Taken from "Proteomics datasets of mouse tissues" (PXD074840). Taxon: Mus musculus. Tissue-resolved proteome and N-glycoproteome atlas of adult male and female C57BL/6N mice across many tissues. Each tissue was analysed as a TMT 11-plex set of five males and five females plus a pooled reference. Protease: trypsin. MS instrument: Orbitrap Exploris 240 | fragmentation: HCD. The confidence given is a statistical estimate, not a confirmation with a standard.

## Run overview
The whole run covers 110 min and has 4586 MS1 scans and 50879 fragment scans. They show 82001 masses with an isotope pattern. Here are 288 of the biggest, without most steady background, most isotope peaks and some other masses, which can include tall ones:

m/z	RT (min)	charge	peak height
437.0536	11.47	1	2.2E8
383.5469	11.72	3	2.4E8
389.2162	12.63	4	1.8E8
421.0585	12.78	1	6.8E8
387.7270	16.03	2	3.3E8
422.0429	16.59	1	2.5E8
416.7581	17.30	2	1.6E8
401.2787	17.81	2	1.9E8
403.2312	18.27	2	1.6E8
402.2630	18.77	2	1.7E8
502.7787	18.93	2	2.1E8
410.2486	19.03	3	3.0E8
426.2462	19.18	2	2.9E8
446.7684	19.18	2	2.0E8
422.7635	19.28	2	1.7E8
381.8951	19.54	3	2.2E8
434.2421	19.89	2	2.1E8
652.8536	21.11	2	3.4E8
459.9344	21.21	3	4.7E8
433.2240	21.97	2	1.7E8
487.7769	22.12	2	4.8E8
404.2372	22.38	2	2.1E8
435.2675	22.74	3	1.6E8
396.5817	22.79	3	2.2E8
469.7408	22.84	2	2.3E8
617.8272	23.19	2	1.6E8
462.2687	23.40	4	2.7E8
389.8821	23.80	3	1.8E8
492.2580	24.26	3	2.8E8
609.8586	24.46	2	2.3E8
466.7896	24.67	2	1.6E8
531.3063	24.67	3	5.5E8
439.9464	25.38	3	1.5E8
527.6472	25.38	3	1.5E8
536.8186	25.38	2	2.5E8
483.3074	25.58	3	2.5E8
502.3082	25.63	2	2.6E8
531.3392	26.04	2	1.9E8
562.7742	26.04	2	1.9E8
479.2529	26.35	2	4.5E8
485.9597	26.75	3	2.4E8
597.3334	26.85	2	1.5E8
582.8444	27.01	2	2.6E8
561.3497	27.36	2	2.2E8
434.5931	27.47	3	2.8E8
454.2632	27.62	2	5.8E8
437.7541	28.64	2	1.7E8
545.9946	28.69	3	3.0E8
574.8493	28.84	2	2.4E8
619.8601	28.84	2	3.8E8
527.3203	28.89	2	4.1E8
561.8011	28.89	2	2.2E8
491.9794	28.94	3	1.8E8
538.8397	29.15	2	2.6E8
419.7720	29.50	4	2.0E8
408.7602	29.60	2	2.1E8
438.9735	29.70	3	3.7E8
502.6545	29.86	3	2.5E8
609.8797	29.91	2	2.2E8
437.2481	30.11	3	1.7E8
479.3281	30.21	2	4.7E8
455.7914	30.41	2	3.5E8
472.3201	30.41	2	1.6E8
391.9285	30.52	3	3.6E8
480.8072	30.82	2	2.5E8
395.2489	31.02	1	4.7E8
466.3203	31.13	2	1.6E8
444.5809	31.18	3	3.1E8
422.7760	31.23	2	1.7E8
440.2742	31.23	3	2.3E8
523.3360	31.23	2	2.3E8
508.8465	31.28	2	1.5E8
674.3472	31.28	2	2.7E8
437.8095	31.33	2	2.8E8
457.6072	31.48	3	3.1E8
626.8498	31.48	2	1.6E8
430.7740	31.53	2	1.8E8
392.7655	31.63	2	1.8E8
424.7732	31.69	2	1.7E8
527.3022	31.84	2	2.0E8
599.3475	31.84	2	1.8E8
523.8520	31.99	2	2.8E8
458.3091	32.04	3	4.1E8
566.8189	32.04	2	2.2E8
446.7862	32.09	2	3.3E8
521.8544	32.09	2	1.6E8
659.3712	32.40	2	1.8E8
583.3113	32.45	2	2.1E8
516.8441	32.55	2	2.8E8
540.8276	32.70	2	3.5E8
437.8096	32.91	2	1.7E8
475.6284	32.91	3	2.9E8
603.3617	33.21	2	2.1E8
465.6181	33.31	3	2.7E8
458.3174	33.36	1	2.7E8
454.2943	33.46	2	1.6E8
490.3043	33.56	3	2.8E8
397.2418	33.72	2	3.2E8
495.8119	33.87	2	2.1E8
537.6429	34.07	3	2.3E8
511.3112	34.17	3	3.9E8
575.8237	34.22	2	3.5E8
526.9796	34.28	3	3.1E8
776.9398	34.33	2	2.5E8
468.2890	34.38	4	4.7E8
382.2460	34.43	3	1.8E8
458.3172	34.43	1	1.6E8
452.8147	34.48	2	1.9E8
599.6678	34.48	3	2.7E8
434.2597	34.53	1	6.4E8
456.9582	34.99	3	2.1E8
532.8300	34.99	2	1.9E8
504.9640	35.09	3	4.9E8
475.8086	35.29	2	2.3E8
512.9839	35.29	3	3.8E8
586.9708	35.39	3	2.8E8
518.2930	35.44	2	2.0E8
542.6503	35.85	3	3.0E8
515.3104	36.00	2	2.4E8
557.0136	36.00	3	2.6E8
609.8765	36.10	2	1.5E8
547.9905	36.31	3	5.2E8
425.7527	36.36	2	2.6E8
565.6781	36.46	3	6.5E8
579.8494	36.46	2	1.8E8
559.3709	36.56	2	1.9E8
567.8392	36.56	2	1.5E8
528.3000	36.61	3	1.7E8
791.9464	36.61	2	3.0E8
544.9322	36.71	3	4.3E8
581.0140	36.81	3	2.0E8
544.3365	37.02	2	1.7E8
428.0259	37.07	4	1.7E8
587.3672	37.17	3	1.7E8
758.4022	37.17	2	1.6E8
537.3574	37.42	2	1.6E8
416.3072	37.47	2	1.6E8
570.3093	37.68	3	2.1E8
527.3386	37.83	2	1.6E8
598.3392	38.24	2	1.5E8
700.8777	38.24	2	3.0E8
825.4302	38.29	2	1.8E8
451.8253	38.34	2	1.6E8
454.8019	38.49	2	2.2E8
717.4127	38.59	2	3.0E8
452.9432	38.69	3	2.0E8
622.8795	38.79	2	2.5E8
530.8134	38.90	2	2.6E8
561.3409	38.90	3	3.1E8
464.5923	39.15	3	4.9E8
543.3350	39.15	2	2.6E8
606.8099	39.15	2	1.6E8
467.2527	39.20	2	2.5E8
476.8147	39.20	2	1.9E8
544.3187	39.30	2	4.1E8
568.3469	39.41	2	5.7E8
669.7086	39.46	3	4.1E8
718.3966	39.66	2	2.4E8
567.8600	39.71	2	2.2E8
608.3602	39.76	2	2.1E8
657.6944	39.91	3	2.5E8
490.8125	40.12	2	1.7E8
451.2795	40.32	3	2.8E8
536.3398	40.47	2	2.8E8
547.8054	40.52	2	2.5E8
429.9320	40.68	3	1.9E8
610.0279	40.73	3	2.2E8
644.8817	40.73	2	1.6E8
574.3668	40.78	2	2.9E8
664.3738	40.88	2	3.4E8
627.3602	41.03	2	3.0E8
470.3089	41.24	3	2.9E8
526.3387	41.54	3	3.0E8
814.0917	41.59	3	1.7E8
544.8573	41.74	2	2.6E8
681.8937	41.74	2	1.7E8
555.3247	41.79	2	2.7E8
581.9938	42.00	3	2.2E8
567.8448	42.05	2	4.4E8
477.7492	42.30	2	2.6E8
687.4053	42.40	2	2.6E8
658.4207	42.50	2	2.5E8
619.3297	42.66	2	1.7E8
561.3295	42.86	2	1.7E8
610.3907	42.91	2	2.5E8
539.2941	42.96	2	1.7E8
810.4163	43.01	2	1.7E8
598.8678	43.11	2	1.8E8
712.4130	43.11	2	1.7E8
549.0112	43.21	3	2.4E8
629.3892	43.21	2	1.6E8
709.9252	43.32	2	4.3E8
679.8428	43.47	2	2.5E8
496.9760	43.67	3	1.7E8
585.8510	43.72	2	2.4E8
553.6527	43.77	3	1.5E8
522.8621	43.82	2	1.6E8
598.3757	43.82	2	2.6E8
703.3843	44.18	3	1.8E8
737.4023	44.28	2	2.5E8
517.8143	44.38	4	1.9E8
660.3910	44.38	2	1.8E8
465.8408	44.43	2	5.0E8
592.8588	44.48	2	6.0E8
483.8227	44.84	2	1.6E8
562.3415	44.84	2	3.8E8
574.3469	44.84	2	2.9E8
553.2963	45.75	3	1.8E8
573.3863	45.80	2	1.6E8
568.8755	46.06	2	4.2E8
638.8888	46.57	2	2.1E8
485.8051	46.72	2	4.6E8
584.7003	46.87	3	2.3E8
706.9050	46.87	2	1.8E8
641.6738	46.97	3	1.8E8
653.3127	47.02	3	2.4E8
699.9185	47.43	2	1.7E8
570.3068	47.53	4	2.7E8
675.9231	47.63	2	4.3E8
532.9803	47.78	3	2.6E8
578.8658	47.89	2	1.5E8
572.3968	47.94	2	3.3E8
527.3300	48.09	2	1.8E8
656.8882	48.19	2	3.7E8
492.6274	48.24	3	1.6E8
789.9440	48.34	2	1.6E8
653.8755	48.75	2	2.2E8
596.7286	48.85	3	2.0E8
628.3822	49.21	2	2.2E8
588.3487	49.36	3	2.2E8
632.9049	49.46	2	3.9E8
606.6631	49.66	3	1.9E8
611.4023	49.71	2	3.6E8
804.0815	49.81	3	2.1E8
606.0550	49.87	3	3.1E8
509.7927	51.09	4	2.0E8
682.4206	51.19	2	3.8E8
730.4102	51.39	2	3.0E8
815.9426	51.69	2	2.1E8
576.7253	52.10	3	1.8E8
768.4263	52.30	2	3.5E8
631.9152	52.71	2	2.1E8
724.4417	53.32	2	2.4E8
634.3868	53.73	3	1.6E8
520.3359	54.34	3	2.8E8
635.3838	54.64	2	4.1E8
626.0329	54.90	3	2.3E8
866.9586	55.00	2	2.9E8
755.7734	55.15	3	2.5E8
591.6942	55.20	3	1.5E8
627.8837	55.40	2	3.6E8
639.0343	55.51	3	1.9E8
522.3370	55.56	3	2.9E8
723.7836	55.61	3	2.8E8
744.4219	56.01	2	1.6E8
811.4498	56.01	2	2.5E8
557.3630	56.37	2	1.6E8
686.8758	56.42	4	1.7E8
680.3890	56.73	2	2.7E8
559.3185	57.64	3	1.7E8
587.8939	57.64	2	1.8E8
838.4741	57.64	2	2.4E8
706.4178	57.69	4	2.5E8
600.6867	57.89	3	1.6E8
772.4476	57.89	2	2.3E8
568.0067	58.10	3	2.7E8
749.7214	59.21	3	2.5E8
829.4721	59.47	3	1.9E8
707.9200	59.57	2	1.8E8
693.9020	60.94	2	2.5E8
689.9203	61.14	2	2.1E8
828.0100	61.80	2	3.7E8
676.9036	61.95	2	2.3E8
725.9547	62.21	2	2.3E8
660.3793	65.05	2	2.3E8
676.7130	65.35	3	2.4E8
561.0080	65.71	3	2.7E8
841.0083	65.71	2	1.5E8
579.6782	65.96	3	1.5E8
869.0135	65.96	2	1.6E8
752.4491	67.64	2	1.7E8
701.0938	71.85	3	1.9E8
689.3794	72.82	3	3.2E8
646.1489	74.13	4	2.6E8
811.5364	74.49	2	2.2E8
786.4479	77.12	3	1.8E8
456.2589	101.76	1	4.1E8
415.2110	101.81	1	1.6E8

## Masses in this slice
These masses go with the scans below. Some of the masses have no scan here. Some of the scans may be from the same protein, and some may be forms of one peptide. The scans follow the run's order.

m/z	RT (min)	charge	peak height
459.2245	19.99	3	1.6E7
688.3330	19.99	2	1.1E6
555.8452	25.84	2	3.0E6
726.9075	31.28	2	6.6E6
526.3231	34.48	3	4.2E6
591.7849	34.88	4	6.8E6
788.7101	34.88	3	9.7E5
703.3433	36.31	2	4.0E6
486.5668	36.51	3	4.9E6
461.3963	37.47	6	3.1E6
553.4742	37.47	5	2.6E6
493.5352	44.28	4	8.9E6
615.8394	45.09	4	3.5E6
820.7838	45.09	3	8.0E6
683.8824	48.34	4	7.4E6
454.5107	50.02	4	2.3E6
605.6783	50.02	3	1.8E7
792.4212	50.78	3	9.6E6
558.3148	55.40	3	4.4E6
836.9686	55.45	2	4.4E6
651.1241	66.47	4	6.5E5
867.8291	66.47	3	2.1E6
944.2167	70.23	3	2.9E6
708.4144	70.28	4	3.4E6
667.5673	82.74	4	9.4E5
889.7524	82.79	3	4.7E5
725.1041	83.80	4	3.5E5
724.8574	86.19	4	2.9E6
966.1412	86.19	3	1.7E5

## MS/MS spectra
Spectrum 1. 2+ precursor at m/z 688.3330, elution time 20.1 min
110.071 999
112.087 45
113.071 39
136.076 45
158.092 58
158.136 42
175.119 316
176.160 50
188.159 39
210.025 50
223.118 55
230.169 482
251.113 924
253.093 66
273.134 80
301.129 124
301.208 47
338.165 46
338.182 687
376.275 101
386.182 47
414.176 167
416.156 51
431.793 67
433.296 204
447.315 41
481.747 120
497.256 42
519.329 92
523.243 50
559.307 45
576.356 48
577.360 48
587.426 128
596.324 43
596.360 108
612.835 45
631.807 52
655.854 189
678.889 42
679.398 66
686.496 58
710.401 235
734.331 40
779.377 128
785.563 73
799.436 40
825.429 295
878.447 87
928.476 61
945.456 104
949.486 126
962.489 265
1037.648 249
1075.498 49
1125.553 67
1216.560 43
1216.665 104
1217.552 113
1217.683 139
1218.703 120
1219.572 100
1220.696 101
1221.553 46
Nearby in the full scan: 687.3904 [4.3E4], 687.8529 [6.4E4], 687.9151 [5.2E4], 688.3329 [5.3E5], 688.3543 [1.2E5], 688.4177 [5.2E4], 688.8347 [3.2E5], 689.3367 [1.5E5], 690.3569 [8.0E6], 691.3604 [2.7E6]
Fragment annotation:
376.275,y1
433.296,y2
596.360,y3
710.401,y4
825.429,y5
962.489,y6
481.747,y6^2+
1125.553,y7
631.807,y8^2+
251.113,b2
414.176,b3
945.456,y6-NH3
223.118,a2
386.182,a3
253.093,internal HD
273.134,internal HY-CO
301.129,internal HY
416.156,internal YHD
110.071,imm(H)
136.076,imm(Y)
230.169,intact tag
Proposed peptide: (ac)-AHYHDNYGK(tmt) (confidence 99%)

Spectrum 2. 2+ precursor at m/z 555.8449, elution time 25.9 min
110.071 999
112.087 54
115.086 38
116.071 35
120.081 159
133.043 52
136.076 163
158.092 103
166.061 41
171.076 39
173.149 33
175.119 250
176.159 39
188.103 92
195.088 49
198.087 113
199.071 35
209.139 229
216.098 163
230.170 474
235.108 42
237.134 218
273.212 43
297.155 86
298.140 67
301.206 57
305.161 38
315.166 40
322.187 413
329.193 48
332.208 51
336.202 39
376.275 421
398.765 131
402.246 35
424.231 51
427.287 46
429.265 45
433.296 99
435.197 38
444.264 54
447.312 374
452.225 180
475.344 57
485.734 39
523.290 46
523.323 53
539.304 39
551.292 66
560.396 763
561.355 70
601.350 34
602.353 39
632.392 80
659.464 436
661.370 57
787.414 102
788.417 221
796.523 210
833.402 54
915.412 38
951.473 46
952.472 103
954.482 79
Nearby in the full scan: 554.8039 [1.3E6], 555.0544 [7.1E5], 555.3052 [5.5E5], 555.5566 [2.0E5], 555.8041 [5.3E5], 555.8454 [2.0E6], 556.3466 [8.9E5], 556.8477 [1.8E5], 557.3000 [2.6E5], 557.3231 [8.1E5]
Fragment annotation:
376.275,y1
447.312,y2
560.396,y3
659.464,y4
796.523,y5
398.765,y5^2+
216.098,b2
315.166,b3
452.225,b4
551.292,b5
198.087,b2-H2O
199.071,b2-NH3
297.155,b3-H2O
298.140,b3-NH3
435.197,b4-NH3
188.103,a2
424.231,a4
209.139,internal VH-CO
237.134,internal VH
336.202,internal VHV
110.071,imm(H)
230.170,intact tag
Proposed peptide: NTVHVLAK(tmt) (confidence 99%)

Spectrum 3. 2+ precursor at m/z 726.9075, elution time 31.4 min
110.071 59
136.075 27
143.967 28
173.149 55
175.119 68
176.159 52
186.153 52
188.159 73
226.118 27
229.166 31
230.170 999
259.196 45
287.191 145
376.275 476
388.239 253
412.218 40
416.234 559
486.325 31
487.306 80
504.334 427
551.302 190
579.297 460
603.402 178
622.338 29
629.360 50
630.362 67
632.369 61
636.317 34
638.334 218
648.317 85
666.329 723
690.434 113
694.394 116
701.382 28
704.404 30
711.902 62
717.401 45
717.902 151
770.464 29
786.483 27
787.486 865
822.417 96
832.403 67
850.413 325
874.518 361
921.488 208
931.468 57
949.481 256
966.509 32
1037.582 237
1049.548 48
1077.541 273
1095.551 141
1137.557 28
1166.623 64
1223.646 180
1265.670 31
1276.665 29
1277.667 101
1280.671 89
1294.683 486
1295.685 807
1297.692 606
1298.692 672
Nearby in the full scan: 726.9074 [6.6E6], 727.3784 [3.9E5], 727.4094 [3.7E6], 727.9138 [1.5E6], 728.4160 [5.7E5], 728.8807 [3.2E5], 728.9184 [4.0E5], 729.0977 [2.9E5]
Fragment annotation:
376.275,y1
504.334,y2
603.402,y3
690.434,y4
787.486,y5
874.518,y6
1037.582,y7
1166.623,y8
287.191,b1
416.234,b2
579.297,b3
666.329,b4
850.413,b6
949.481,b7
1077.541,b8
486.325,y2-H2O
487.306,y2-NH3
770.464,y5-NH3
648.317,b4-H2O
832.403,b6-H2O
931.468,b7-H2O
259.196,a1
388.239,a2
551.302,a3
638.334,a4
822.417,a6
921.488,a7
1049.548,a8
717.902,parent-H2O^2+
412.218,internal PSVQ
136.075,imm(Y)
230.170,intact tag
Proposed peptide: (tmt)-GEYSPSVQK(tmt) (confidence 99%)

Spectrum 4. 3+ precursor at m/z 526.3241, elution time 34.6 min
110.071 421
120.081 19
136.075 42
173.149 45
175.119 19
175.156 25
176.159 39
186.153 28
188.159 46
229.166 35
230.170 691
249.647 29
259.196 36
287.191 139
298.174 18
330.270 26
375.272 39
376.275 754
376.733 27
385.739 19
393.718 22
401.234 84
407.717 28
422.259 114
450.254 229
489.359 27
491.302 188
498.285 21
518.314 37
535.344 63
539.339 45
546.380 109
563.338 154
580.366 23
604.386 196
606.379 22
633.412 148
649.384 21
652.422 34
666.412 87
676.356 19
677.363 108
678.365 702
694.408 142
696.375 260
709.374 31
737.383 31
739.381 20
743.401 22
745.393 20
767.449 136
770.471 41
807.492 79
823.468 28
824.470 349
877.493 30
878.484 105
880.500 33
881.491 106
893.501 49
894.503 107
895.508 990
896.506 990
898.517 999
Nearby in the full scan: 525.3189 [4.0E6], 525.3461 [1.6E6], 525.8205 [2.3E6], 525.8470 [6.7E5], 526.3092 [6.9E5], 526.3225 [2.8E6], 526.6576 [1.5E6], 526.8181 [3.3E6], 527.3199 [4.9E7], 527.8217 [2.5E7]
Fragment annotation:
376.275,y1
489.359,y2
546.380,y3
633.412,y4
770.471,y5
385.739,y5^2+
401.234,b2
498.285,b3
694.408,b5
807.492,b6
376.733,y5-H2O^2+
666.412,a5
110.071,imm(H)
230.170,intact tag
Proposed peptide: (tmt)-NGPPVIHSGIK(tmt) (confidence 98%)

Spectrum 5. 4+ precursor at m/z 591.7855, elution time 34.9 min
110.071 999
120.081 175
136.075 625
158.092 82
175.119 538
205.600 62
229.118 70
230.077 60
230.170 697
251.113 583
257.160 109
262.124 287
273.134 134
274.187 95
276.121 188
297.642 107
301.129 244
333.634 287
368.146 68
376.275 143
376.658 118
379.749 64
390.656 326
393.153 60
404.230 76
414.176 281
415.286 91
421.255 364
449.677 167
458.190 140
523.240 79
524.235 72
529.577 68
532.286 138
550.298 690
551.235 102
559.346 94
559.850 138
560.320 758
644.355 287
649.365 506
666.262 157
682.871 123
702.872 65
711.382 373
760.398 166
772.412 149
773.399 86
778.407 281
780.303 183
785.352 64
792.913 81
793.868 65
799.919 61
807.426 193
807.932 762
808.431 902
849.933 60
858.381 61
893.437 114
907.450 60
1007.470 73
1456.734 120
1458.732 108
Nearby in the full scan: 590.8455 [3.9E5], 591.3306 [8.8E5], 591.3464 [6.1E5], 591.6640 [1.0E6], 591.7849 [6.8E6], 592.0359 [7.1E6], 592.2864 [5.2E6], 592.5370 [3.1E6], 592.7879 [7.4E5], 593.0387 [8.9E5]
Fragment annotation:
175.119,y1
274.187,y2
421.255,y3
550.298,y4
649.365,y5
778.407,y6
893.437,y7
1007.470,y8
682.871,y9^2+
711.382,y10^2+
792.913,y11^2+
849.933,y12^2+
907.450,y13^2+
251.113,b2
414.176,b3
551.235,b4
276.121,b4^2+
666.262,b5
333.634,b5^2+
780.303,b6
390.656,b6^2+
793.868,b11^2+
529.577,b11^3+
858.381,b12^2+
158.092,y1-NH3
257.160,y2-NH3
404.230,y3-NH3
532.286,y4-H2O
760.398,y6-H2O
702.872,y10-NH3^2+
785.352,b11-NH3^2+
523.240,a4
229.118,internal EV
230.077,internal DN
273.134,internal HY-CO
301.129,internal HY
415.286,internal GK(tmt)
458.190,internal NDEV
644.355,internal GK(tmt)ND
110.071,imm(H)
120.081,imm(F)
136.075,imm(Y)
230.170,intact tag
Proposed peptide: (ac)-AHYHDNYGK(tmt)NDEVEFVR (confidence 99%)

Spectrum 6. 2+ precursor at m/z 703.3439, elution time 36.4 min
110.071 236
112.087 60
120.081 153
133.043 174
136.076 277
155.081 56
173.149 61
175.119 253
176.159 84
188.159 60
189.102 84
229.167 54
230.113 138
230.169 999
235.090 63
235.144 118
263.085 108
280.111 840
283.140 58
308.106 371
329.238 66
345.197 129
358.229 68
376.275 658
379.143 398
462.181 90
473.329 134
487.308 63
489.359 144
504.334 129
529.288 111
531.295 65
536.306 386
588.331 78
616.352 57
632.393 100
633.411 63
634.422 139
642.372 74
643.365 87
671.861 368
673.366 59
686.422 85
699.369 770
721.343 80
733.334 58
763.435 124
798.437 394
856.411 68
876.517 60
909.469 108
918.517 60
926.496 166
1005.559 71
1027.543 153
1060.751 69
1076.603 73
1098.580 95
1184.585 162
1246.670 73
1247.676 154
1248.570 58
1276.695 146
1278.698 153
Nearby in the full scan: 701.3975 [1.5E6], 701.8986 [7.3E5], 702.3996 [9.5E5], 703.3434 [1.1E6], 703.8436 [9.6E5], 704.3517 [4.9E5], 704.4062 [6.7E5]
Fragment annotation:
376.275,y1
536.306,y2
699.369,y3
798.437,y4
926.496,y5
1027.543,y6
1098.580,y7
308.106,b2
379.143,b3
909.469,y5-NH3
462.181,b4-H2O
133.043,a1
280.111,a2
230.113,internal TQ
120.081,imm(F)
136.076,imm(Y)
230.169,intact tag
Proposed peptide: C(cam)FATQVYC(cam)K(tmt) (confidence 99%)

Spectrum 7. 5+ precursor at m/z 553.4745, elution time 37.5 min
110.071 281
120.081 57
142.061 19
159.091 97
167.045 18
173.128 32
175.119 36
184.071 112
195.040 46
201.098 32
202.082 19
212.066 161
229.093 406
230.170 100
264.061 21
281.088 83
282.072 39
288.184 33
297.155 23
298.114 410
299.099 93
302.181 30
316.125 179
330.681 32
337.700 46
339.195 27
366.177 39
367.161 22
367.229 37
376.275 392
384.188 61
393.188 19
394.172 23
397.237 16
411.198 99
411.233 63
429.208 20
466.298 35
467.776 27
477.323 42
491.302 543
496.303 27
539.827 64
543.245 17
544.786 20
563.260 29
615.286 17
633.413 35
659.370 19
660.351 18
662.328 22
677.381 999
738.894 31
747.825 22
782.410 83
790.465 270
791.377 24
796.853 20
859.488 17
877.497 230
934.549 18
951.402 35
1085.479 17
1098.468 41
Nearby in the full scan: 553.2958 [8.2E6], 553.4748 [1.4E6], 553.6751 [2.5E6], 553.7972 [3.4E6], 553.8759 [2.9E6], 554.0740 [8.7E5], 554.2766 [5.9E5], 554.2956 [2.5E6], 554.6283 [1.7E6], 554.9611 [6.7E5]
Fragment annotation:
175.119,y1
563.260,y4
662.328,y5
791.377,y6
951.402,y7
1098.468,y8
747.825,y12^2+
367.229,b1
466.298,b2
302.181,b3^2+
337.700,b4^2+
411.233,b5^2+
934.549,b6
467.776,b6^2+
110.071,imm(H)
120.081,imm(F)
230.170,intact tag
Proposed peptide: (tmt)-HVHAFIHTPTGTHFC(cam)EVEQMR (confidence 90%)

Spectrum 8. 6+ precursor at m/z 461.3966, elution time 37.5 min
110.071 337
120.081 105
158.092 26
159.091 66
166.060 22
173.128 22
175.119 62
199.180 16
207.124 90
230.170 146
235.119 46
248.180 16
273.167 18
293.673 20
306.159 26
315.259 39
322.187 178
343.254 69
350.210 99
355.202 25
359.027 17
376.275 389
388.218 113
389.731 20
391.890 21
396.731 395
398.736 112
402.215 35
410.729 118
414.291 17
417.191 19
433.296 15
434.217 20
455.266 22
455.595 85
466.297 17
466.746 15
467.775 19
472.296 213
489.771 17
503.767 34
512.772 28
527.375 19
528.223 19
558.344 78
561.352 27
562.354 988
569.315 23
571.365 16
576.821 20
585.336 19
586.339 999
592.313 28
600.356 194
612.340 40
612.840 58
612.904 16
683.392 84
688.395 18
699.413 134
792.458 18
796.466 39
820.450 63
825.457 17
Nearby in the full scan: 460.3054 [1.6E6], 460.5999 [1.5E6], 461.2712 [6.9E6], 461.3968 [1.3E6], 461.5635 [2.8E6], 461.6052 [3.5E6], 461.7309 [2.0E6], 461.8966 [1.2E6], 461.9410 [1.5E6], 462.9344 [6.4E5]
The same neutral mass as scan 7, at another charge and at about the same time. Recurring here: scan 7's b2, b6^2+ and y1.
Fragment annotation:
175.119,y1
306.159,y2
434.217,y3
466.297,b2
467.775,b6^2+
158.092,y1-NH3
417.191,y3-NH3
110.071,imm(H)
120.081,imm(F)
230.170,intact tag
Proposed peptide: (tmt)-HVHAFIHTPTGTHFC(cam)EVEQMR (confidence 90%)

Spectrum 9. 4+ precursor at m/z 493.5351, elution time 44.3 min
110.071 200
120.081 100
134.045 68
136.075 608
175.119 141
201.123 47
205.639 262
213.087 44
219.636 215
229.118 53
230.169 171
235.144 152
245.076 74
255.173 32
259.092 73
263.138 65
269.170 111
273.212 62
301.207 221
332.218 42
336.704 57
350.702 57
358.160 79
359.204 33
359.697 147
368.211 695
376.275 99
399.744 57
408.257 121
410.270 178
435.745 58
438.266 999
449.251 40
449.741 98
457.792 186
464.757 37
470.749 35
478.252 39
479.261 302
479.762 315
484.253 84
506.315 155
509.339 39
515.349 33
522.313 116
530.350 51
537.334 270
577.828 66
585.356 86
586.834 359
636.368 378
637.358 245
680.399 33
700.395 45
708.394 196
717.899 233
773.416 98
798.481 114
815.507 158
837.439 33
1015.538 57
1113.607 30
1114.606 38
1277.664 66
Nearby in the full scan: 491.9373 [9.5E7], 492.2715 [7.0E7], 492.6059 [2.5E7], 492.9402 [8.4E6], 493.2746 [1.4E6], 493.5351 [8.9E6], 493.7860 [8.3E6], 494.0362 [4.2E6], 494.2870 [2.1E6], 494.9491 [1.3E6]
Fragment annotation:
175.119,y1
815.507,y4
408.257,y4^2+
457.792,y5^2+
522.313,y6^2+
586.834,y7^2+
636.368,y8^2+
717.899,y9^2+
301.207,b1
438.266,b2
219.636,b2^2+
537.334,b3
269.170,b3^2+
700.395,b4
350.702,b4^2+
464.757,b6^2+
515.349,y2-NH3
798.481,y4-NH3
399.744,y4-NH3^2+
577.828,y7-H2O^2+
273.212,a1
410.270,a2
509.339,a3
201.123,internal VE-CO
229.118,internal VE
235.144,internal VY-CO
259.092,internal EE
263.138,internal VY
358.160,internal VEE
110.071,imm(H)
136.075,imm(Y)
230.169,intact tag
Proposed peptide: (tmt)-AHVYVEEVPWK(tmt)R (confidence 99%)

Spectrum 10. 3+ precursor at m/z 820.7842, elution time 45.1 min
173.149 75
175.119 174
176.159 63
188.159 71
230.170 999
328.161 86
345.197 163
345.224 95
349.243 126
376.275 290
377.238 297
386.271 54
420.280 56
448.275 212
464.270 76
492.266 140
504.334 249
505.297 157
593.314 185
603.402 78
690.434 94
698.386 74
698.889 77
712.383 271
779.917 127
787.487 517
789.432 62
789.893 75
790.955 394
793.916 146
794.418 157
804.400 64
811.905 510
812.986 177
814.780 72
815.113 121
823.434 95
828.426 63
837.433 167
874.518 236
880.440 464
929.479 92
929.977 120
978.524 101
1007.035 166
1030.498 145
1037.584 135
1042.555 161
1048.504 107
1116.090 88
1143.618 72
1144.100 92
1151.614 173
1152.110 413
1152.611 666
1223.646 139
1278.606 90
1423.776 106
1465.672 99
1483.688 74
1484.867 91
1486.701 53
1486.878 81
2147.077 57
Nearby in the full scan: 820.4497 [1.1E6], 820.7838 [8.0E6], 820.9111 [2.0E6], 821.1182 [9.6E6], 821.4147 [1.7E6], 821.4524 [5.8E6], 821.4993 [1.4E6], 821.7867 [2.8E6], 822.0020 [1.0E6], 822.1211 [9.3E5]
Compared with scan 3, the neutral mass is about 1007.53 Da heavier. The peaks in common include that scan's y1, y2, y3, y4, y5, y6 and y7.
Fragment annotation:
376.275,y1
504.334,y2
603.402,y3
690.434,y4
787.487,y5
874.518,y6
1037.584,y7
1223.646,y9
790.955,y10^2+
978.524,y13^2+
1007.035,y14^2+
1042.555,y15^2+
377.238,b1
448.275,b2
505.297,b3
880.440,b6
712.383,b9^2+
793.916,b10^2+
837.433,b11^2+
929.479,b13^2+
828.426,b11-H2O^2+
349.243,a1
420.280,a2
814.780,parent-H2O^3+
815.113,parent-NH3^3+
230.170,intact tag
794.418,b10^2+ 13C
929.977,b13^2+ 13C
Proposed peptide: (tmt)-FAGPYDK(tmt)GEYSPSVQK(tmt) (confidence 99%)

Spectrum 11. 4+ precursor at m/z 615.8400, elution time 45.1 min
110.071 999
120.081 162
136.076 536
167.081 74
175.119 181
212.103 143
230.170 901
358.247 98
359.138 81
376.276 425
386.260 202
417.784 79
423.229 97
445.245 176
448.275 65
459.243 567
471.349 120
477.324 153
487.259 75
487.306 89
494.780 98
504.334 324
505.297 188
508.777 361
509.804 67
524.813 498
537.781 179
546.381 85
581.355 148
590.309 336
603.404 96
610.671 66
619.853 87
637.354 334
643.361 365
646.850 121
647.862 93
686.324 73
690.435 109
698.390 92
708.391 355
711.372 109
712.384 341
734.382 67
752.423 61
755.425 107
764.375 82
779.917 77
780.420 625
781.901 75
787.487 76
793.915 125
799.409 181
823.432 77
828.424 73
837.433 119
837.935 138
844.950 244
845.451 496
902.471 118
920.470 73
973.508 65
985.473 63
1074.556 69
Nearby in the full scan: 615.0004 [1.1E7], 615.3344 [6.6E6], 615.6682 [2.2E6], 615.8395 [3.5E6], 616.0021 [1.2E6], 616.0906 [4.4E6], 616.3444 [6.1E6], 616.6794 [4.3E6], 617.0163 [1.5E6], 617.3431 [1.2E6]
Same neutral mass as scan 10, at another charge and at about the same time. The peaks in common include scan 10's b9^2+, b10^2+, b11^2+, y1, y2, y3, y4 and y5.
Fragment annotation:
376.276,y1
504.334,y2
603.404,y3
690.435,y4
787.487,y5
448.275,b2
505.297,b3
647.862,b8^2+
712.384,b9^2+
793.915,b10^2+
837.433,b11^2+
487.306,y2-NH3
828.424,b11-H2O^2+
920.470,b13-H2O^2+
120.081,imm(F)
136.076,imm(Y)
230.170,intact tag
837.935,b11^2+ 13C
Proposed peptide: (tmt)-FAGPYDK(tmt)GEYSPSVQK(tmt) (confidence 99%)
Probably mixed in: (tmt)-ALNDHHVYLEGTLLK(tmt)PNM(ox)VTAGHAC(cam)TK(tmt)/6 at m/z 616.50, with y2 477.324, y3 637.354, b4 643.361, y4 708.391, b5 780.420, y5 845.451, y6 902.471, y7 973.508, y8 1074.556

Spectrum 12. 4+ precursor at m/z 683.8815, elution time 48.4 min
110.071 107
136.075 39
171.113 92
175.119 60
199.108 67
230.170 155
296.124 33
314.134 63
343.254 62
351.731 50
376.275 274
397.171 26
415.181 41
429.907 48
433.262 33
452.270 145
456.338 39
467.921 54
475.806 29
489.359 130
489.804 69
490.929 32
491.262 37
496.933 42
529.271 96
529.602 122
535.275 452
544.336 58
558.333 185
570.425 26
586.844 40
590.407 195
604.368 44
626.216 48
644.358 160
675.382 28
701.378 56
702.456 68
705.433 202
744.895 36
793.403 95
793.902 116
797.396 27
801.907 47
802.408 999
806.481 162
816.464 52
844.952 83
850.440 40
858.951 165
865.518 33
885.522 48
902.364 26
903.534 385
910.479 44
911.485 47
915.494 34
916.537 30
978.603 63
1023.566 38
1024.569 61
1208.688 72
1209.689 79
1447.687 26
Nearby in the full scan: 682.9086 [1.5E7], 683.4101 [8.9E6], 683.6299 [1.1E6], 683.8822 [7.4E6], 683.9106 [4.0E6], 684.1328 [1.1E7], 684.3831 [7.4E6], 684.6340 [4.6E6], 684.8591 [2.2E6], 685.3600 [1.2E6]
Fragment annotation:
376.275,y1
489.359,y2
590.407,y3
705.433,y4
806.481,y5
903.534,y6
452.270,y6^2+
702.456,b2
351.731,b2^2+
865.518,b3
433.262,b3^2+
978.603,b4
489.804,b4^2+
558.333,b5^2+
586.844,b6^2+
644.358,b7^2+
429.907,b7^3+
701.378,b8^2+
467.921,b8^3+
744.895,b9^2+
496.933,b9^3+
802.408,b10^2+
535.275,b10^3+
858.951,b11^2+
915.494,b12^2+
885.522,y6-H2O
793.403,b10-H2O^2+
793.902,b10-NH3^2+
850.440,b11-NH3^2+
171.113,internal PT-CO
199.108,internal PT
296.124,internal PTD-H2O
314.134,internal PTD
415.181,internal PTDT
110.071,imm(H)
136.075,imm(Y)
230.170,intact tag
Proposed peptide: (tmt)-K(tmt)DYLHGDNSDIIPTDTIK(tmt) (confidence 99%)

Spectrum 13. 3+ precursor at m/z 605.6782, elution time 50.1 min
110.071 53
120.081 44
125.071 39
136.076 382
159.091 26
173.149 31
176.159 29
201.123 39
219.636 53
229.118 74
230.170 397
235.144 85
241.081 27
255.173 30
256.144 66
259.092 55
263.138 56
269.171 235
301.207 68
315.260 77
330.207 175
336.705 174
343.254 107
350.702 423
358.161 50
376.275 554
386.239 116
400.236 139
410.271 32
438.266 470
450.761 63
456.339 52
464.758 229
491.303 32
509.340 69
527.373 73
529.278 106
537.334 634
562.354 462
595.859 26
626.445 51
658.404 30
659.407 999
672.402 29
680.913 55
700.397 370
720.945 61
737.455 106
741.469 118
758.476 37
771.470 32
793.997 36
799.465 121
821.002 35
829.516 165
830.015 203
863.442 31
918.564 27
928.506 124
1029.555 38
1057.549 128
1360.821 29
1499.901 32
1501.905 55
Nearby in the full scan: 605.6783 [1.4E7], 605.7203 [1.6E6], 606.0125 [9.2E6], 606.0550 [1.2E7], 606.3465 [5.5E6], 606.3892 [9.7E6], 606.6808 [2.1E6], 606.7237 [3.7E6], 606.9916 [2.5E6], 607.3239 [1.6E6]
Against scan 9, this peptide measures about 156.10 Da lighter. Recurring here: that scan's b1, b2, b2^2+, b3, b3^2+, b4, b4^2+ and b6^2+. Moved by the same mass, divided by the ion's charge: that scan's y4 to 659.407 (y3 here), y4^2+ to 330.207 (y3^2+ here).
Fragment annotation:
376.275,y1
562.354,y2
659.407,y3
330.207,y3^2+
758.476,y4
301.207,b1
438.266,b2
219.636,b2^2+
537.334,b3
269.171,b3^2+
700.397,b4
350.702,b4^2+
799.465,b5
400.236,b5^2+
928.506,b6
464.758,b6^2+
1057.549,b7
529.278,b7^2+
410.271,a2
509.340,a3
672.402,a4
771.470,a5
1029.555,a7
201.123,internal VE-CO
229.118,internal VE
235.144,internal VY-CO
241.081,internal EE-H2O
259.092,internal EE
263.138,internal VY
358.161,internal VEE
110.071,imm(H)
136.076,imm(Y)
159.091,imm(W)
230.170,intact tag
Proposed peptide: (tmt)-AHVYVEEVPWK(tmt) (confidence 99%)

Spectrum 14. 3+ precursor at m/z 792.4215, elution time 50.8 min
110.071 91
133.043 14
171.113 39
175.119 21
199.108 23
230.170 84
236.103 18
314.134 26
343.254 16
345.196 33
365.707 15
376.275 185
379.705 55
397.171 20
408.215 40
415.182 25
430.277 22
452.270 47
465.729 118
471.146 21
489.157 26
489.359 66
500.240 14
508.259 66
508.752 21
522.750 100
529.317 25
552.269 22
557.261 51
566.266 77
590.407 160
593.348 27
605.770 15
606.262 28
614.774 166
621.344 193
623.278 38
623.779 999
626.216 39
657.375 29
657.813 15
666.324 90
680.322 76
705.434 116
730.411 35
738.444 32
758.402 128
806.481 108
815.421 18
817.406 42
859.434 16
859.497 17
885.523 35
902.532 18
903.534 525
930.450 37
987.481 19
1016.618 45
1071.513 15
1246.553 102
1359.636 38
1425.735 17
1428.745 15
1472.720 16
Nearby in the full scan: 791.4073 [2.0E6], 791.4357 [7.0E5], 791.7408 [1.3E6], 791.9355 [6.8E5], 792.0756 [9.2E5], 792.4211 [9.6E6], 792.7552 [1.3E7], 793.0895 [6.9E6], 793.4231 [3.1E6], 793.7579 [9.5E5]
Against scan 12, the neutral mass is about 357.25 Da lighter. The peaks in common include that scan's y1, y2, y3, y4, y5, y6 and y6^2+. Moved by the same mass, divided by the ion's charge: that scan's b2 to 345.196 (b1 here), b3 to 508.259 (b2 here), b4 to 621.344 (b3 here), b5^2+ to 379.705 (b4^2+ here), b6^2+ to 408.215 (b5^2+ here).
Fragment annotation:
376.275,y1
489.359,y2
590.407,y3
705.434,y4
806.481,y5
903.534,y6
452.270,y6^2+
1016.618,y7
345.196,b1
508.259,b2
621.344,b3
758.402,b4
379.705,b4^2+
815.421,b5
408.215,b5^2+
930.450,b6
465.729,b6^2+
522.750,b7^2+
566.266,b8^2+
1246.553,b9
623.779,b9^2+
1359.636,b10
680.322,b10^2+
1472.720,b11
885.523,y6-H2O
657.375,y10-H2O^2+
557.261,b8-H2O^2+
614.774,b9-H2O^2+
593.348,a3
730.411,a4
171.113,internal PT-CO
199.108,internal PT
314.134,internal PTD
415.182,internal PTDT
110.071,imm(H)
230.170,intact tag
Proposed peptide: (tmt)-DYLHGDNSDIIPTDTIK(tmt) (confidence 99%)

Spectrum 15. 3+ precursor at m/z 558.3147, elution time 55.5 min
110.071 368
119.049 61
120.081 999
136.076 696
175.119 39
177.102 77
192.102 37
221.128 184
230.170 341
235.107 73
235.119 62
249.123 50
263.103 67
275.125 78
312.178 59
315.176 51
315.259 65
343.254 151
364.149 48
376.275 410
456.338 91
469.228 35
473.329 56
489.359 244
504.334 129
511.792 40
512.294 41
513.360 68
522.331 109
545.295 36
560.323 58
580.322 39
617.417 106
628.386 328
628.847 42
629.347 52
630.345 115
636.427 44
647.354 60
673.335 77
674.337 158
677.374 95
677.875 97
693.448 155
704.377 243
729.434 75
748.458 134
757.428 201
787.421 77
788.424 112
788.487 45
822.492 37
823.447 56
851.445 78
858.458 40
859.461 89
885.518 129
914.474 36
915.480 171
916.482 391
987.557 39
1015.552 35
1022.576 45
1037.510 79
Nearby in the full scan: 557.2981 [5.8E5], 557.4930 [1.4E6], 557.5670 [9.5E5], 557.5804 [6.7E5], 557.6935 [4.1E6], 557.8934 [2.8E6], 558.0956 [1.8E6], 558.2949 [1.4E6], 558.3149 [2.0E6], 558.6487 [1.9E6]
Fragment annotation:
376.275,y1
489.359,y2
636.427,y3
693.448,y4
822.492,y5
560.323,b3
647.354,b4
704.377,b5
851.445,b6
1037.510,b8
629.347,b4-H2O
823.447,a6
120.081,imm(F)
230.170,intact tag
Proposed peptide: (tmt)-TTQSGFEGFLK(tmt) (confidence 99%)
Probably mixed in: (tmt)-LLGDEYTFDFPPHHHMIQK(tmt)/5 at m/z 557.49, with b2 456.338, y2 504.334, b3 513.360, y3 617.417, b4 628.386, y4 748.458, b5 757.428, y5 885.518, y6 1022.576

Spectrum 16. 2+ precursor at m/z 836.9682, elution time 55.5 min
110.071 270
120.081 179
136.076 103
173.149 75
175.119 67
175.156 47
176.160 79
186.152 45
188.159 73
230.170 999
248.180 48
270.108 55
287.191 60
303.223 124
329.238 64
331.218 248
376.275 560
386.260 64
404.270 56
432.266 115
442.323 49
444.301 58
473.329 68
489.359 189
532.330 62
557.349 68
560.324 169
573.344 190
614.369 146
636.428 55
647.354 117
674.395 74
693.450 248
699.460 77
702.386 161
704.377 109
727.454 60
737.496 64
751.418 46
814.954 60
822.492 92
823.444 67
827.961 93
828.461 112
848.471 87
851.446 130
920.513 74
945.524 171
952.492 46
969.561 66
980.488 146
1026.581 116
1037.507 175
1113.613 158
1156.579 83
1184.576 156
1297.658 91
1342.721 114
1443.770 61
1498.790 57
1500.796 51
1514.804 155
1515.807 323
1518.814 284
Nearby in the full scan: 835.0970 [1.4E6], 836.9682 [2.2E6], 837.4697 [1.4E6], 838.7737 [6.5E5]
Same neutral mass as scan 15, in a different charge state and at about the same time. Recurring here: scan 15's b5, b6, b8, y1, y2, y3, y4 and y5.
Fragment annotation:
376.275,y1
489.359,y2
636.428,y3
693.450,y4
822.492,y5
969.561,y6
1026.581,y7
1113.613,y8
1342.721,y10
331.218,b1
432.266,b2
560.324,b3
647.354,b4
704.377,b5
851.446,b6
980.488,b7
1037.507,b8
1184.576,b9
1297.658,b10
303.223,a1
404.270,a2
532.330,a3
952.492,a7
1156.579,a9
827.961,parent-H2O^2+
828.461,parent-NH3^2+
120.081,imm(F)
230.170,intact tag
Proposed peptide: (tmt)-TTQSGFEGFLK(tmt) (confidence 99%)

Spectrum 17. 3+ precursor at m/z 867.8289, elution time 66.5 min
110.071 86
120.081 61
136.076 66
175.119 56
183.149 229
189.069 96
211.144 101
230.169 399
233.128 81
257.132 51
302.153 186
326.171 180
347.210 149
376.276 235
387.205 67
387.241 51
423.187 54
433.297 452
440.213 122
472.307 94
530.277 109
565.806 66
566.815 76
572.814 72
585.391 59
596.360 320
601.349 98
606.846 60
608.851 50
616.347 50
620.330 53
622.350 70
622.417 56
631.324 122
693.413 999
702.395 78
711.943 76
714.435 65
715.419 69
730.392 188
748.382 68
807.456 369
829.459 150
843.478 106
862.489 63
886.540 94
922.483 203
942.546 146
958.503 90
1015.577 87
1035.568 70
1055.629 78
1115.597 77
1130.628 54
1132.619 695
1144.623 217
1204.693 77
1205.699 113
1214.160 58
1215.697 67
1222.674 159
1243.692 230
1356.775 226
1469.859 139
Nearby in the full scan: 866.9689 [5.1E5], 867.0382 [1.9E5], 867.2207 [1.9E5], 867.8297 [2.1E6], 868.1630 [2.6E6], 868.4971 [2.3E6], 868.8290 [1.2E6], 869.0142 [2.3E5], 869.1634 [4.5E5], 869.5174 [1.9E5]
Fragment annotation:
376.276,y1
433.297,y2
596.360,y3
693.413,y4
347.210,y4^2+
807.456,y5
922.483,y6
1035.568,y7
1132.619,y8
566.815,y8^2+
189.069,b2
302.153,b3
886.540,b6
1015.577,b7
1144.623,b8
572.814,b8^2+
1243.692,b9
622.350,b9^2+
1356.775,b10
1469.859,b11
1115.597,y8-NH3
1215.697,a9
183.149,internal LP-CO
211.144,internal LP
326.171,internal PLD
440.213,internal PLDN
472.307,internal NK(tmt)
585.391,internal INK(tmt)
601.349,internal NK(tmt)E
616.347,internal K(tmt)EE
714.435,internal INK(tmt)E
715.419,internal K(tmt)EEV
730.392,internal NK(tmt)EE
136.076,imm(Y)
230.169,intact tag
Proposed peptide: MGLINK(tmt)EEVLLPLDNPYGK(tmt) (confidence 99%)

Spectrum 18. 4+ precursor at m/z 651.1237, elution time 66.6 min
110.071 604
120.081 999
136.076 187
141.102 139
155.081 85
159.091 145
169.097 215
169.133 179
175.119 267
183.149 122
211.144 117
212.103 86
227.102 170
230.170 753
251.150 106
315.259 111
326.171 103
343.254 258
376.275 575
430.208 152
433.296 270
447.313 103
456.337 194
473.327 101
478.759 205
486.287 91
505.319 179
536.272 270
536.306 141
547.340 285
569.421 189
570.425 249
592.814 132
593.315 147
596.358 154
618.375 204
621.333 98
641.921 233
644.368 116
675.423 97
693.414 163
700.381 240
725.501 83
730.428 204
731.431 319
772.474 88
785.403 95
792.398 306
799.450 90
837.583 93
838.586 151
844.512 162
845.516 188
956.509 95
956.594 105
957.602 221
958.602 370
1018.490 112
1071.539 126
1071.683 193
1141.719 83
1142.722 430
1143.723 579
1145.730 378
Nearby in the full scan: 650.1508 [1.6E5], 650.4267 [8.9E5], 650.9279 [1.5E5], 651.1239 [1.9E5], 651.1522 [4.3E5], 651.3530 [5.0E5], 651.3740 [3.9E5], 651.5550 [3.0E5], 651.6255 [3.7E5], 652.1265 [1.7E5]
Same neutral mass as scan 17, in a different charge state and at about the same time. Recurring here: scan 17's y1, y2, y3 and y4.
Fragment annotation:
376.275,y1
433.296,y2
596.358,y3
693.414,y4
136.076,imm(Y)
230.170,intact tag
Proposed peptide: MGLINK(tmt)EEVLLPLDNPYGK(tmt) (confidence 60%)

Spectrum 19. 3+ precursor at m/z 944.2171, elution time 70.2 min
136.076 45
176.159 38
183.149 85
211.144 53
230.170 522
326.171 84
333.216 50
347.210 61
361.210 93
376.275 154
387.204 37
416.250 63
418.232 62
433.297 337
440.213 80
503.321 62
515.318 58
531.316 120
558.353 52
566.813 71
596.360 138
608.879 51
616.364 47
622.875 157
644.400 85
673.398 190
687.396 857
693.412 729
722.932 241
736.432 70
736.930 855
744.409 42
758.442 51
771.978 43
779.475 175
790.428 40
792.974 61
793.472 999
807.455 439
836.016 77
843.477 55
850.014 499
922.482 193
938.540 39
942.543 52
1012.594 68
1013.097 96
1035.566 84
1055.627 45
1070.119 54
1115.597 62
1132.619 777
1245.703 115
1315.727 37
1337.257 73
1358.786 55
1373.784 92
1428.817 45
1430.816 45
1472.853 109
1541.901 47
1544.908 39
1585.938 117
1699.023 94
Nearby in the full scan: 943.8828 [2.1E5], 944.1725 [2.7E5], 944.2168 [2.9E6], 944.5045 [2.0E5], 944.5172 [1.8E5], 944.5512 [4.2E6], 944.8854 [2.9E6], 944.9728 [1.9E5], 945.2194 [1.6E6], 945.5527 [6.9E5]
Against scan 17, the neutral mass is about 229.16 Da heavier. Recurring here: scan 17's y3, y4, y4^2+, y5, y6, y7, y8 and y8^2+. Shifted by that mass, divided by the ion's charge: that scan's b2 to 418.232, b3 to 531.316, b8 to 1373.784, b8^2+ to 687.396, b9 to 1472.853.
Fragment annotation:
376.275,y1
433.297,y2
596.360,y3
693.412,y4
347.210,y4^2+
807.455,y5
922.482,y6
1035.566,y7
1132.619,y8
566.813,y8^2+
1245.703,y9
1358.786,y10
361.210,b1
418.232,b2
531.316,b3
644.400,b4
758.442,b5
558.353,b6^2+
622.875,b7^2+
1373.784,b8
687.396,b8^2+
1472.853,b9
736.930,b9^2+
1585.938,b10
793.472,b10^2+
1699.023,b11
850.014,b11^2+
1012.594,b14^2+
790.428,y5-NH3
1115.597,y8-NH3
333.216,a1
503.321,a3
938.540,parent-NH3^3+
183.149,internal LP-CO
211.144,internal LP
326.171,internal PLD
440.213,internal PLDN
136.076,imm(Y)
230.170,intact tag
1013.097,b14^2+ 13C
Proposed peptide: (tmt)-MGLINK(tmt)EEVLLPLDNPYGK(tmt) (confidence 99%)

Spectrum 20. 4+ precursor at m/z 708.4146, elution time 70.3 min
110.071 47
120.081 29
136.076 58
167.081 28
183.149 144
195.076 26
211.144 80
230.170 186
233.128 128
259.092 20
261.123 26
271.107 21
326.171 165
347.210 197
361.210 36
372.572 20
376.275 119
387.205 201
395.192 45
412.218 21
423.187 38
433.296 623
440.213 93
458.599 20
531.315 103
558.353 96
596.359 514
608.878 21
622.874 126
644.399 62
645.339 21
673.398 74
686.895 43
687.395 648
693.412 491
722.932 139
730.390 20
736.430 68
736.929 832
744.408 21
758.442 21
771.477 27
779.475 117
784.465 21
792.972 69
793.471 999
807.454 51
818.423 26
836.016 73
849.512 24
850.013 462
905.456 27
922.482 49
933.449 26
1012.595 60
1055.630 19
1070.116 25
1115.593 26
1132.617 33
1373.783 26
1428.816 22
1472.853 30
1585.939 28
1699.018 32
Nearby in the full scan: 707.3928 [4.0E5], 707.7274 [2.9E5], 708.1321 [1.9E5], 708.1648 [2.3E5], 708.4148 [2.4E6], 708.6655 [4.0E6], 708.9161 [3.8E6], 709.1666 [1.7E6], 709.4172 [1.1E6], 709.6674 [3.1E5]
The same neutral mass as scan 19, at another charge and at about the same time. Recurring here: scan 19's y1, y2, y3, y4, y4^2+, y5, y6 and y8.
Fragment annotation:
376.275,y1
433.296,y2
596.359,y3
693.412,y4
347.210,y4^2+
807.454,y5
922.482,y6
1132.617,y8
361.210,b1
531.315,b3
644.399,b4
758.442,b5
558.353,b6^2+
622.874,b7^2+
1373.783,b8
687.395,b8^2+
1472.853,b9
736.929,b9^2+
1585.939,b10
793.471,b10^2+
1699.018,b11
850.013,b11^2+
1012.595,b14^2+
905.456,y6-NH3
1115.593,y8-NH3
784.465,b10-H2O^2+
183.149,internal LP-CO
211.144,internal LP
233.128,internal PY-CO
259.092,internal EE
261.123,internal PY
326.171,internal PLD
440.213,internal PLDN
730.390,internal NK(tmt)EE
136.076,imm(Y)
230.170,intact tag
Proposed peptide: (tmt)-MGLINK(tmt)EEVLLPLDNPYGK(tmt) (confidence 99%)

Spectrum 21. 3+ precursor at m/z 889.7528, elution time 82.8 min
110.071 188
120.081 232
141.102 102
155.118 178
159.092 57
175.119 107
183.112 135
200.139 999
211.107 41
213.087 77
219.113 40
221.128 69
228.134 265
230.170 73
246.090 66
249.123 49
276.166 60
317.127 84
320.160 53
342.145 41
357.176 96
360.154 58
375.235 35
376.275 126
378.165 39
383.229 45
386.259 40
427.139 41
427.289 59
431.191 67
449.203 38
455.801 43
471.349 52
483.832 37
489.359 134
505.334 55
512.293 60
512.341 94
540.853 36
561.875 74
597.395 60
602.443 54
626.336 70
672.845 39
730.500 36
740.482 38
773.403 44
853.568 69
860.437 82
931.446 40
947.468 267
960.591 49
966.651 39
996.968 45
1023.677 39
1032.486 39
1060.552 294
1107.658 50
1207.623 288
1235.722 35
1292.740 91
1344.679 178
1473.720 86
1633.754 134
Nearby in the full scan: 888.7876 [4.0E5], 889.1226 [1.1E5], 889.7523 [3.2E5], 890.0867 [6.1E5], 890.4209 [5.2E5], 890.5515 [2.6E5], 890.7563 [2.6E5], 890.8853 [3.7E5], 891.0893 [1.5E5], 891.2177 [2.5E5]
Fragment annotation:
175.119,y1
276.166,y2
375.235,y3
512.293,y4
626.336,y5
773.403,y6
860.437,y7
947.468,y8
1060.552,y9
1207.623,y10
1344.679,y11
672.845,y11^2+
1473.720,y12
1633.754,y13
228.134,b2
357.176,b3
211.107,b2-NH3
200.139,a2
219.113,internal FA
221.128,internal TF-CO
246.090,internal MN
249.123,internal TF
317.127,internal AMN
320.160,internal TFA
360.154,internal ETF-H2O
378.165,internal ETF
427.139,internal C(cam)EH
449.203,internal ETFA
110.071,imm(H)
120.081,imm(F)
Proposed peptide: NIETFAMNIC(cam)EHFLSSFNHVTR (confidence 99%)

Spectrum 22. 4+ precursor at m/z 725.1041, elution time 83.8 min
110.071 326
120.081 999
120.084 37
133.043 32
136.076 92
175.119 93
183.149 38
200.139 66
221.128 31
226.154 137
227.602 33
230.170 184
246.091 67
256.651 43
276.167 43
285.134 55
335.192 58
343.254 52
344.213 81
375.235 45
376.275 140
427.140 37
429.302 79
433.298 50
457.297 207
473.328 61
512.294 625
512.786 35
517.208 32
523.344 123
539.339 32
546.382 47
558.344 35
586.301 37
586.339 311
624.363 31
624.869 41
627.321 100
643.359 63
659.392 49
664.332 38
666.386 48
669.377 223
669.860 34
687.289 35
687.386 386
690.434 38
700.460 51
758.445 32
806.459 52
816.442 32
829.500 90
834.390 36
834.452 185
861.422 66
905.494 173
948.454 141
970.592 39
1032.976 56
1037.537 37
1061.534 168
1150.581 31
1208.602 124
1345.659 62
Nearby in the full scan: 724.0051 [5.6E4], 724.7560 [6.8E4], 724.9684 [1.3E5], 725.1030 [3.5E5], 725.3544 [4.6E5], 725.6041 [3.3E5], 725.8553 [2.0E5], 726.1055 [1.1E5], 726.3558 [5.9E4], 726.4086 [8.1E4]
Relative to scan 21, the neutral mass is about 230.15 Da heavier. The peaks in common include that scan's y1, y2, y3 and y4.
Fragment annotation:
175.119,y1
276.167,y2
375.235,y3
512.294,y4
256.651,y4^2+
627.321,y5
861.422,y7
948.454,y8
1061.534,y9
1208.602,y10
1345.659,y11
344.213,b1
457.297,b2
586.339,b3
687.386,b4
834.452,b5
905.494,b6
1150.581,b8
664.332,y11-H2O^2+
669.377,b4-H2O
816.442,b5-H2O
429.302,a2
558.344,a3
659.392,a4
806.459,a5
246.091,internal MN
285.134,internal HF
427.140,internal C(cam)EH
517.208,internal NIC(cam)E
110.071,imm(H)
120.081,imm(F)
133.043,imm(C(cam))
230.170,intact tag
Proposed peptide: (tmt)-NIETFAMNIC(cam)EHFLSSFN(deam)HVTR (confidence 99%)

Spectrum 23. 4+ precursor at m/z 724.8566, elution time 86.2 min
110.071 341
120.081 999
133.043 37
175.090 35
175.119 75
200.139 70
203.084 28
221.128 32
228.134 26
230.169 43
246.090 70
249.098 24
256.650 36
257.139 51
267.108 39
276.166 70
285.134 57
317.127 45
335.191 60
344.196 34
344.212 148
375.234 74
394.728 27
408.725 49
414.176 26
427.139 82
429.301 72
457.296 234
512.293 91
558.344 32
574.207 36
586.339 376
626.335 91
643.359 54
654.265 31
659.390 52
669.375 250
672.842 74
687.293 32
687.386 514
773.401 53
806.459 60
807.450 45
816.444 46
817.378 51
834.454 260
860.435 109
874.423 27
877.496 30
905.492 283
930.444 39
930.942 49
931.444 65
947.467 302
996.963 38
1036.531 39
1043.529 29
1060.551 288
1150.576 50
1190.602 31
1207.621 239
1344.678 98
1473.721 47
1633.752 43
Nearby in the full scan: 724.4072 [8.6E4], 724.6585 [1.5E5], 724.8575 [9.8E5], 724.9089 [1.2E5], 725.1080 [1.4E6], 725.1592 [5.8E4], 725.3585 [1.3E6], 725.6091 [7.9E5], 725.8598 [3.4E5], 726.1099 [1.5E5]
Relative to scan 21, this peptide measures about 229.16 Da heavier. Shared peaks include that scan's y7, y8, y9, y10, y11, y11^2+, y12 and y13. Moved by the same mass: that scan's b2 to 457.296, b3 to 586.339.
Fragment annotation:
175.119,y1
276.166,y2
375.234,y3
512.293,y4
256.650,y4^2+
626.335,y5
773.401,y6
860.435,y7
947.467,y8
1060.551,y9
1207.621,y10
1344.678,y11
672.842,y11^2+
1473.721,y12
1633.752,y13
817.378,y13^2+
930.942,y15^2+
344.212,b1
457.296,b2
586.339,b3
687.386,b4
834.454,b5
905.492,b6
1036.531,b7
1150.576,b8
874.423,b20^3+
930.444,y8-NH3
1043.529,y9-NH3
1190.602,y10-NH3
669.375,b4-H2O
816.444,b5-H2O
429.301,a2
558.344,a3
659.390,a4
806.459,a5
877.496,a6
175.090,internal AM-CO
200.139,internal NI-CO
203.084,internal AM
228.134,internal NI
246.090,internal MN
249.098,internal EH-H2O
257.139,internal HF-CO
267.108,internal EH
285.134,internal HF
317.127,internal AMN
414.176,internal EHF
427.139,internal C(cam)EH
574.207,internal C(cam)EHF
110.071,imm(H)
120.081,imm(F)
133.043,imm(C(cam))
230.169,intact tag
931.444,y15^2+ 13C
Proposed peptide: (tmt)-NIETFAMNIC(cam)EHFLSSFNHVTR (confidence 99%)

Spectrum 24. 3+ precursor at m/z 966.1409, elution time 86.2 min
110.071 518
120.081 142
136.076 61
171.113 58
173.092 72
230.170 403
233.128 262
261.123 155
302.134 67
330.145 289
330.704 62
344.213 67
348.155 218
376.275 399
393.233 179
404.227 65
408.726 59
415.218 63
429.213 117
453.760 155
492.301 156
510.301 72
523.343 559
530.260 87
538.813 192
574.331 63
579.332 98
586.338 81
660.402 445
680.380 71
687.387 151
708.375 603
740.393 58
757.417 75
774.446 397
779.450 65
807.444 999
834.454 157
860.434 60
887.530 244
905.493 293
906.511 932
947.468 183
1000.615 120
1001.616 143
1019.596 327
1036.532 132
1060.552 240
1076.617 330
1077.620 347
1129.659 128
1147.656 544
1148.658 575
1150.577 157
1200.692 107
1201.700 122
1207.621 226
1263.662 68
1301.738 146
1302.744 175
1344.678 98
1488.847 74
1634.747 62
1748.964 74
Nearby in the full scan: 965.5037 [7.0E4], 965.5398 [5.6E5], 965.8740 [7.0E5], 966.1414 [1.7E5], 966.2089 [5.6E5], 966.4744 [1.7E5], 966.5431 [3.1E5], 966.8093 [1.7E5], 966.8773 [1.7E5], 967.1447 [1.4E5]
The same neutral mass as scan 23, in a different charge state and at about the same time. The peaks in common include that scan's b6, b7, b8, y7, y8, y9, y10 and y11.
Fragment annotation:
860.434,y7
947.468,y8
1060.552,y9
1207.621,y10
1344.678,y11
344.213,b1
586.338,b3
687.387,b4
834.454,b5
905.493,b6
1036.532,b7
1150.577,b8
1263.662,b9
110.071,imm(H)
120.081,imm(F)
230.170,intact tag
Proposed peptide: (tmt)-NIETFAMNIC(cam)EHFLSSFNHVTR (confidence 99%)
Probably mixed in: (tmt)-YVSEVVIGAPYSVTAELLNHFK(tmt)/3 at m/z 965.54, with y1 376.275, b2 492.301, y2 523.343, b3 579.332, y3 660.402, b4 708.375, y4 774.446, b5 807.444, y5 887.530, b6 906.511, y6 1000.615, b7 1019.596, b8 1076.617, y7 1129.659, b9 1147.656, y8 1200.692, y9 1301.738

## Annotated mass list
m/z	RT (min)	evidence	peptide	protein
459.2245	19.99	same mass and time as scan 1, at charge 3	(ac)-AHYHDNYGK(tmt)	Uox
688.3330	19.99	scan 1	(ac)-AHYHDNYGK(tmt)	Uox
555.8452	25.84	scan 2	NTVHVLAK(tmt)	Uox
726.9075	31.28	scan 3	(tmt)-GEYSPSVQK(tmt)	Uox
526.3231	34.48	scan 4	(tmt)-NGPPVIHSGIK(tmt)	Uox
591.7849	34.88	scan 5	(ac)-AHYHDNYGK(tmt)NDEVEFVR	Uox
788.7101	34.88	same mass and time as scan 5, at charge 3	(ac)-AHYHDNYGK(tmt)NDEVEFVR	Uox
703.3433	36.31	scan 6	C(cam)FATQVYC(cam)K(tmt)	Uox
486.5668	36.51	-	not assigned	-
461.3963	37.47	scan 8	(tmt)-HVHAFIHTPTGTHFC(cam)EVEQMR	Uox
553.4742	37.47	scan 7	(tmt)-HVHAFIHTPTGTHFC(cam)EVEQMR	Uox
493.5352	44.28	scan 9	(tmt)-AHVYVEEVPWK(tmt)R	Uox
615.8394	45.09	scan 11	(tmt)-FAGPYDK(tmt)GEYSPSVQK(tmt)	Uox
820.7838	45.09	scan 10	(tmt)-FAGPYDK(tmt)GEYSPSVQK(tmt)	Uox
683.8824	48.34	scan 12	(tmt)-K(tmt)DYLHGDNSDIIPTDTIK(tmt)	Uox
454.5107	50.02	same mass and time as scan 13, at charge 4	(tmt)-AHVYVEEVPWK(tmt)	Uox
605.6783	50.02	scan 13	(tmt)-AHVYVEEVPWK(tmt)	Uox
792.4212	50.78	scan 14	(tmt)-DYLHGDNSDIIPTDTIK(tmt)	Uox
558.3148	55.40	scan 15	(tmt)-TTQSGFEGFLK(tmt)	Uox
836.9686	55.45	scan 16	(tmt)-TTQSGFEGFLK(tmt)	Uox
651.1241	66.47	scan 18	MGLINK(tmt)EEVLLPLDNPYGK(tmt) (uncertain)	Uox, if the peptide is right
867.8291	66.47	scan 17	MGLINK(tmt)EEVLLPLDNPYGK(tmt)	Uox
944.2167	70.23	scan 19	(tmt)-MGLINK(tmt)EEVLLPLDNPYGK(tmt)	Uox
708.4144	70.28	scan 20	(tmt)-MGLINK(tmt)EEVLLPLDNPYGK(tmt)	Uox
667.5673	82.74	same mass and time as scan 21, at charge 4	NIETFAMNIC(cam)EHFLSSFNHVTR	Uox
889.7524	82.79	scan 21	NIETFAMNIC(cam)EHFLSSFNHVTR	Uox
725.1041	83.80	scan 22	(tmt)-NIETFAMNIC(cam)EHFLSSFN(deam)HVTR	Uox
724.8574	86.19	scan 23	(tmt)-NIETFAMNIC(cam)EHFLSSFNHVTR	Uox
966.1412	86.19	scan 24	(tmt)-NIETFAMNIC(cam)EHFLSSFNHVTR	Uox

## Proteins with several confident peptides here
- Scans 1, 2, 3, 4, 5, 6, 7, 8, 9, 10, 11, 12, 13, 14, 15, 16, 17, 19, 20, 21, 22, 23 and 24: 15 peptides of Uricase (Uox, P25688). These scans cover residues 2-18, 55-80, 86-119, 127-158, 165-175, 188-196, 221-236 and 272-290 of its 303 residues. Scan 18 may belong here too.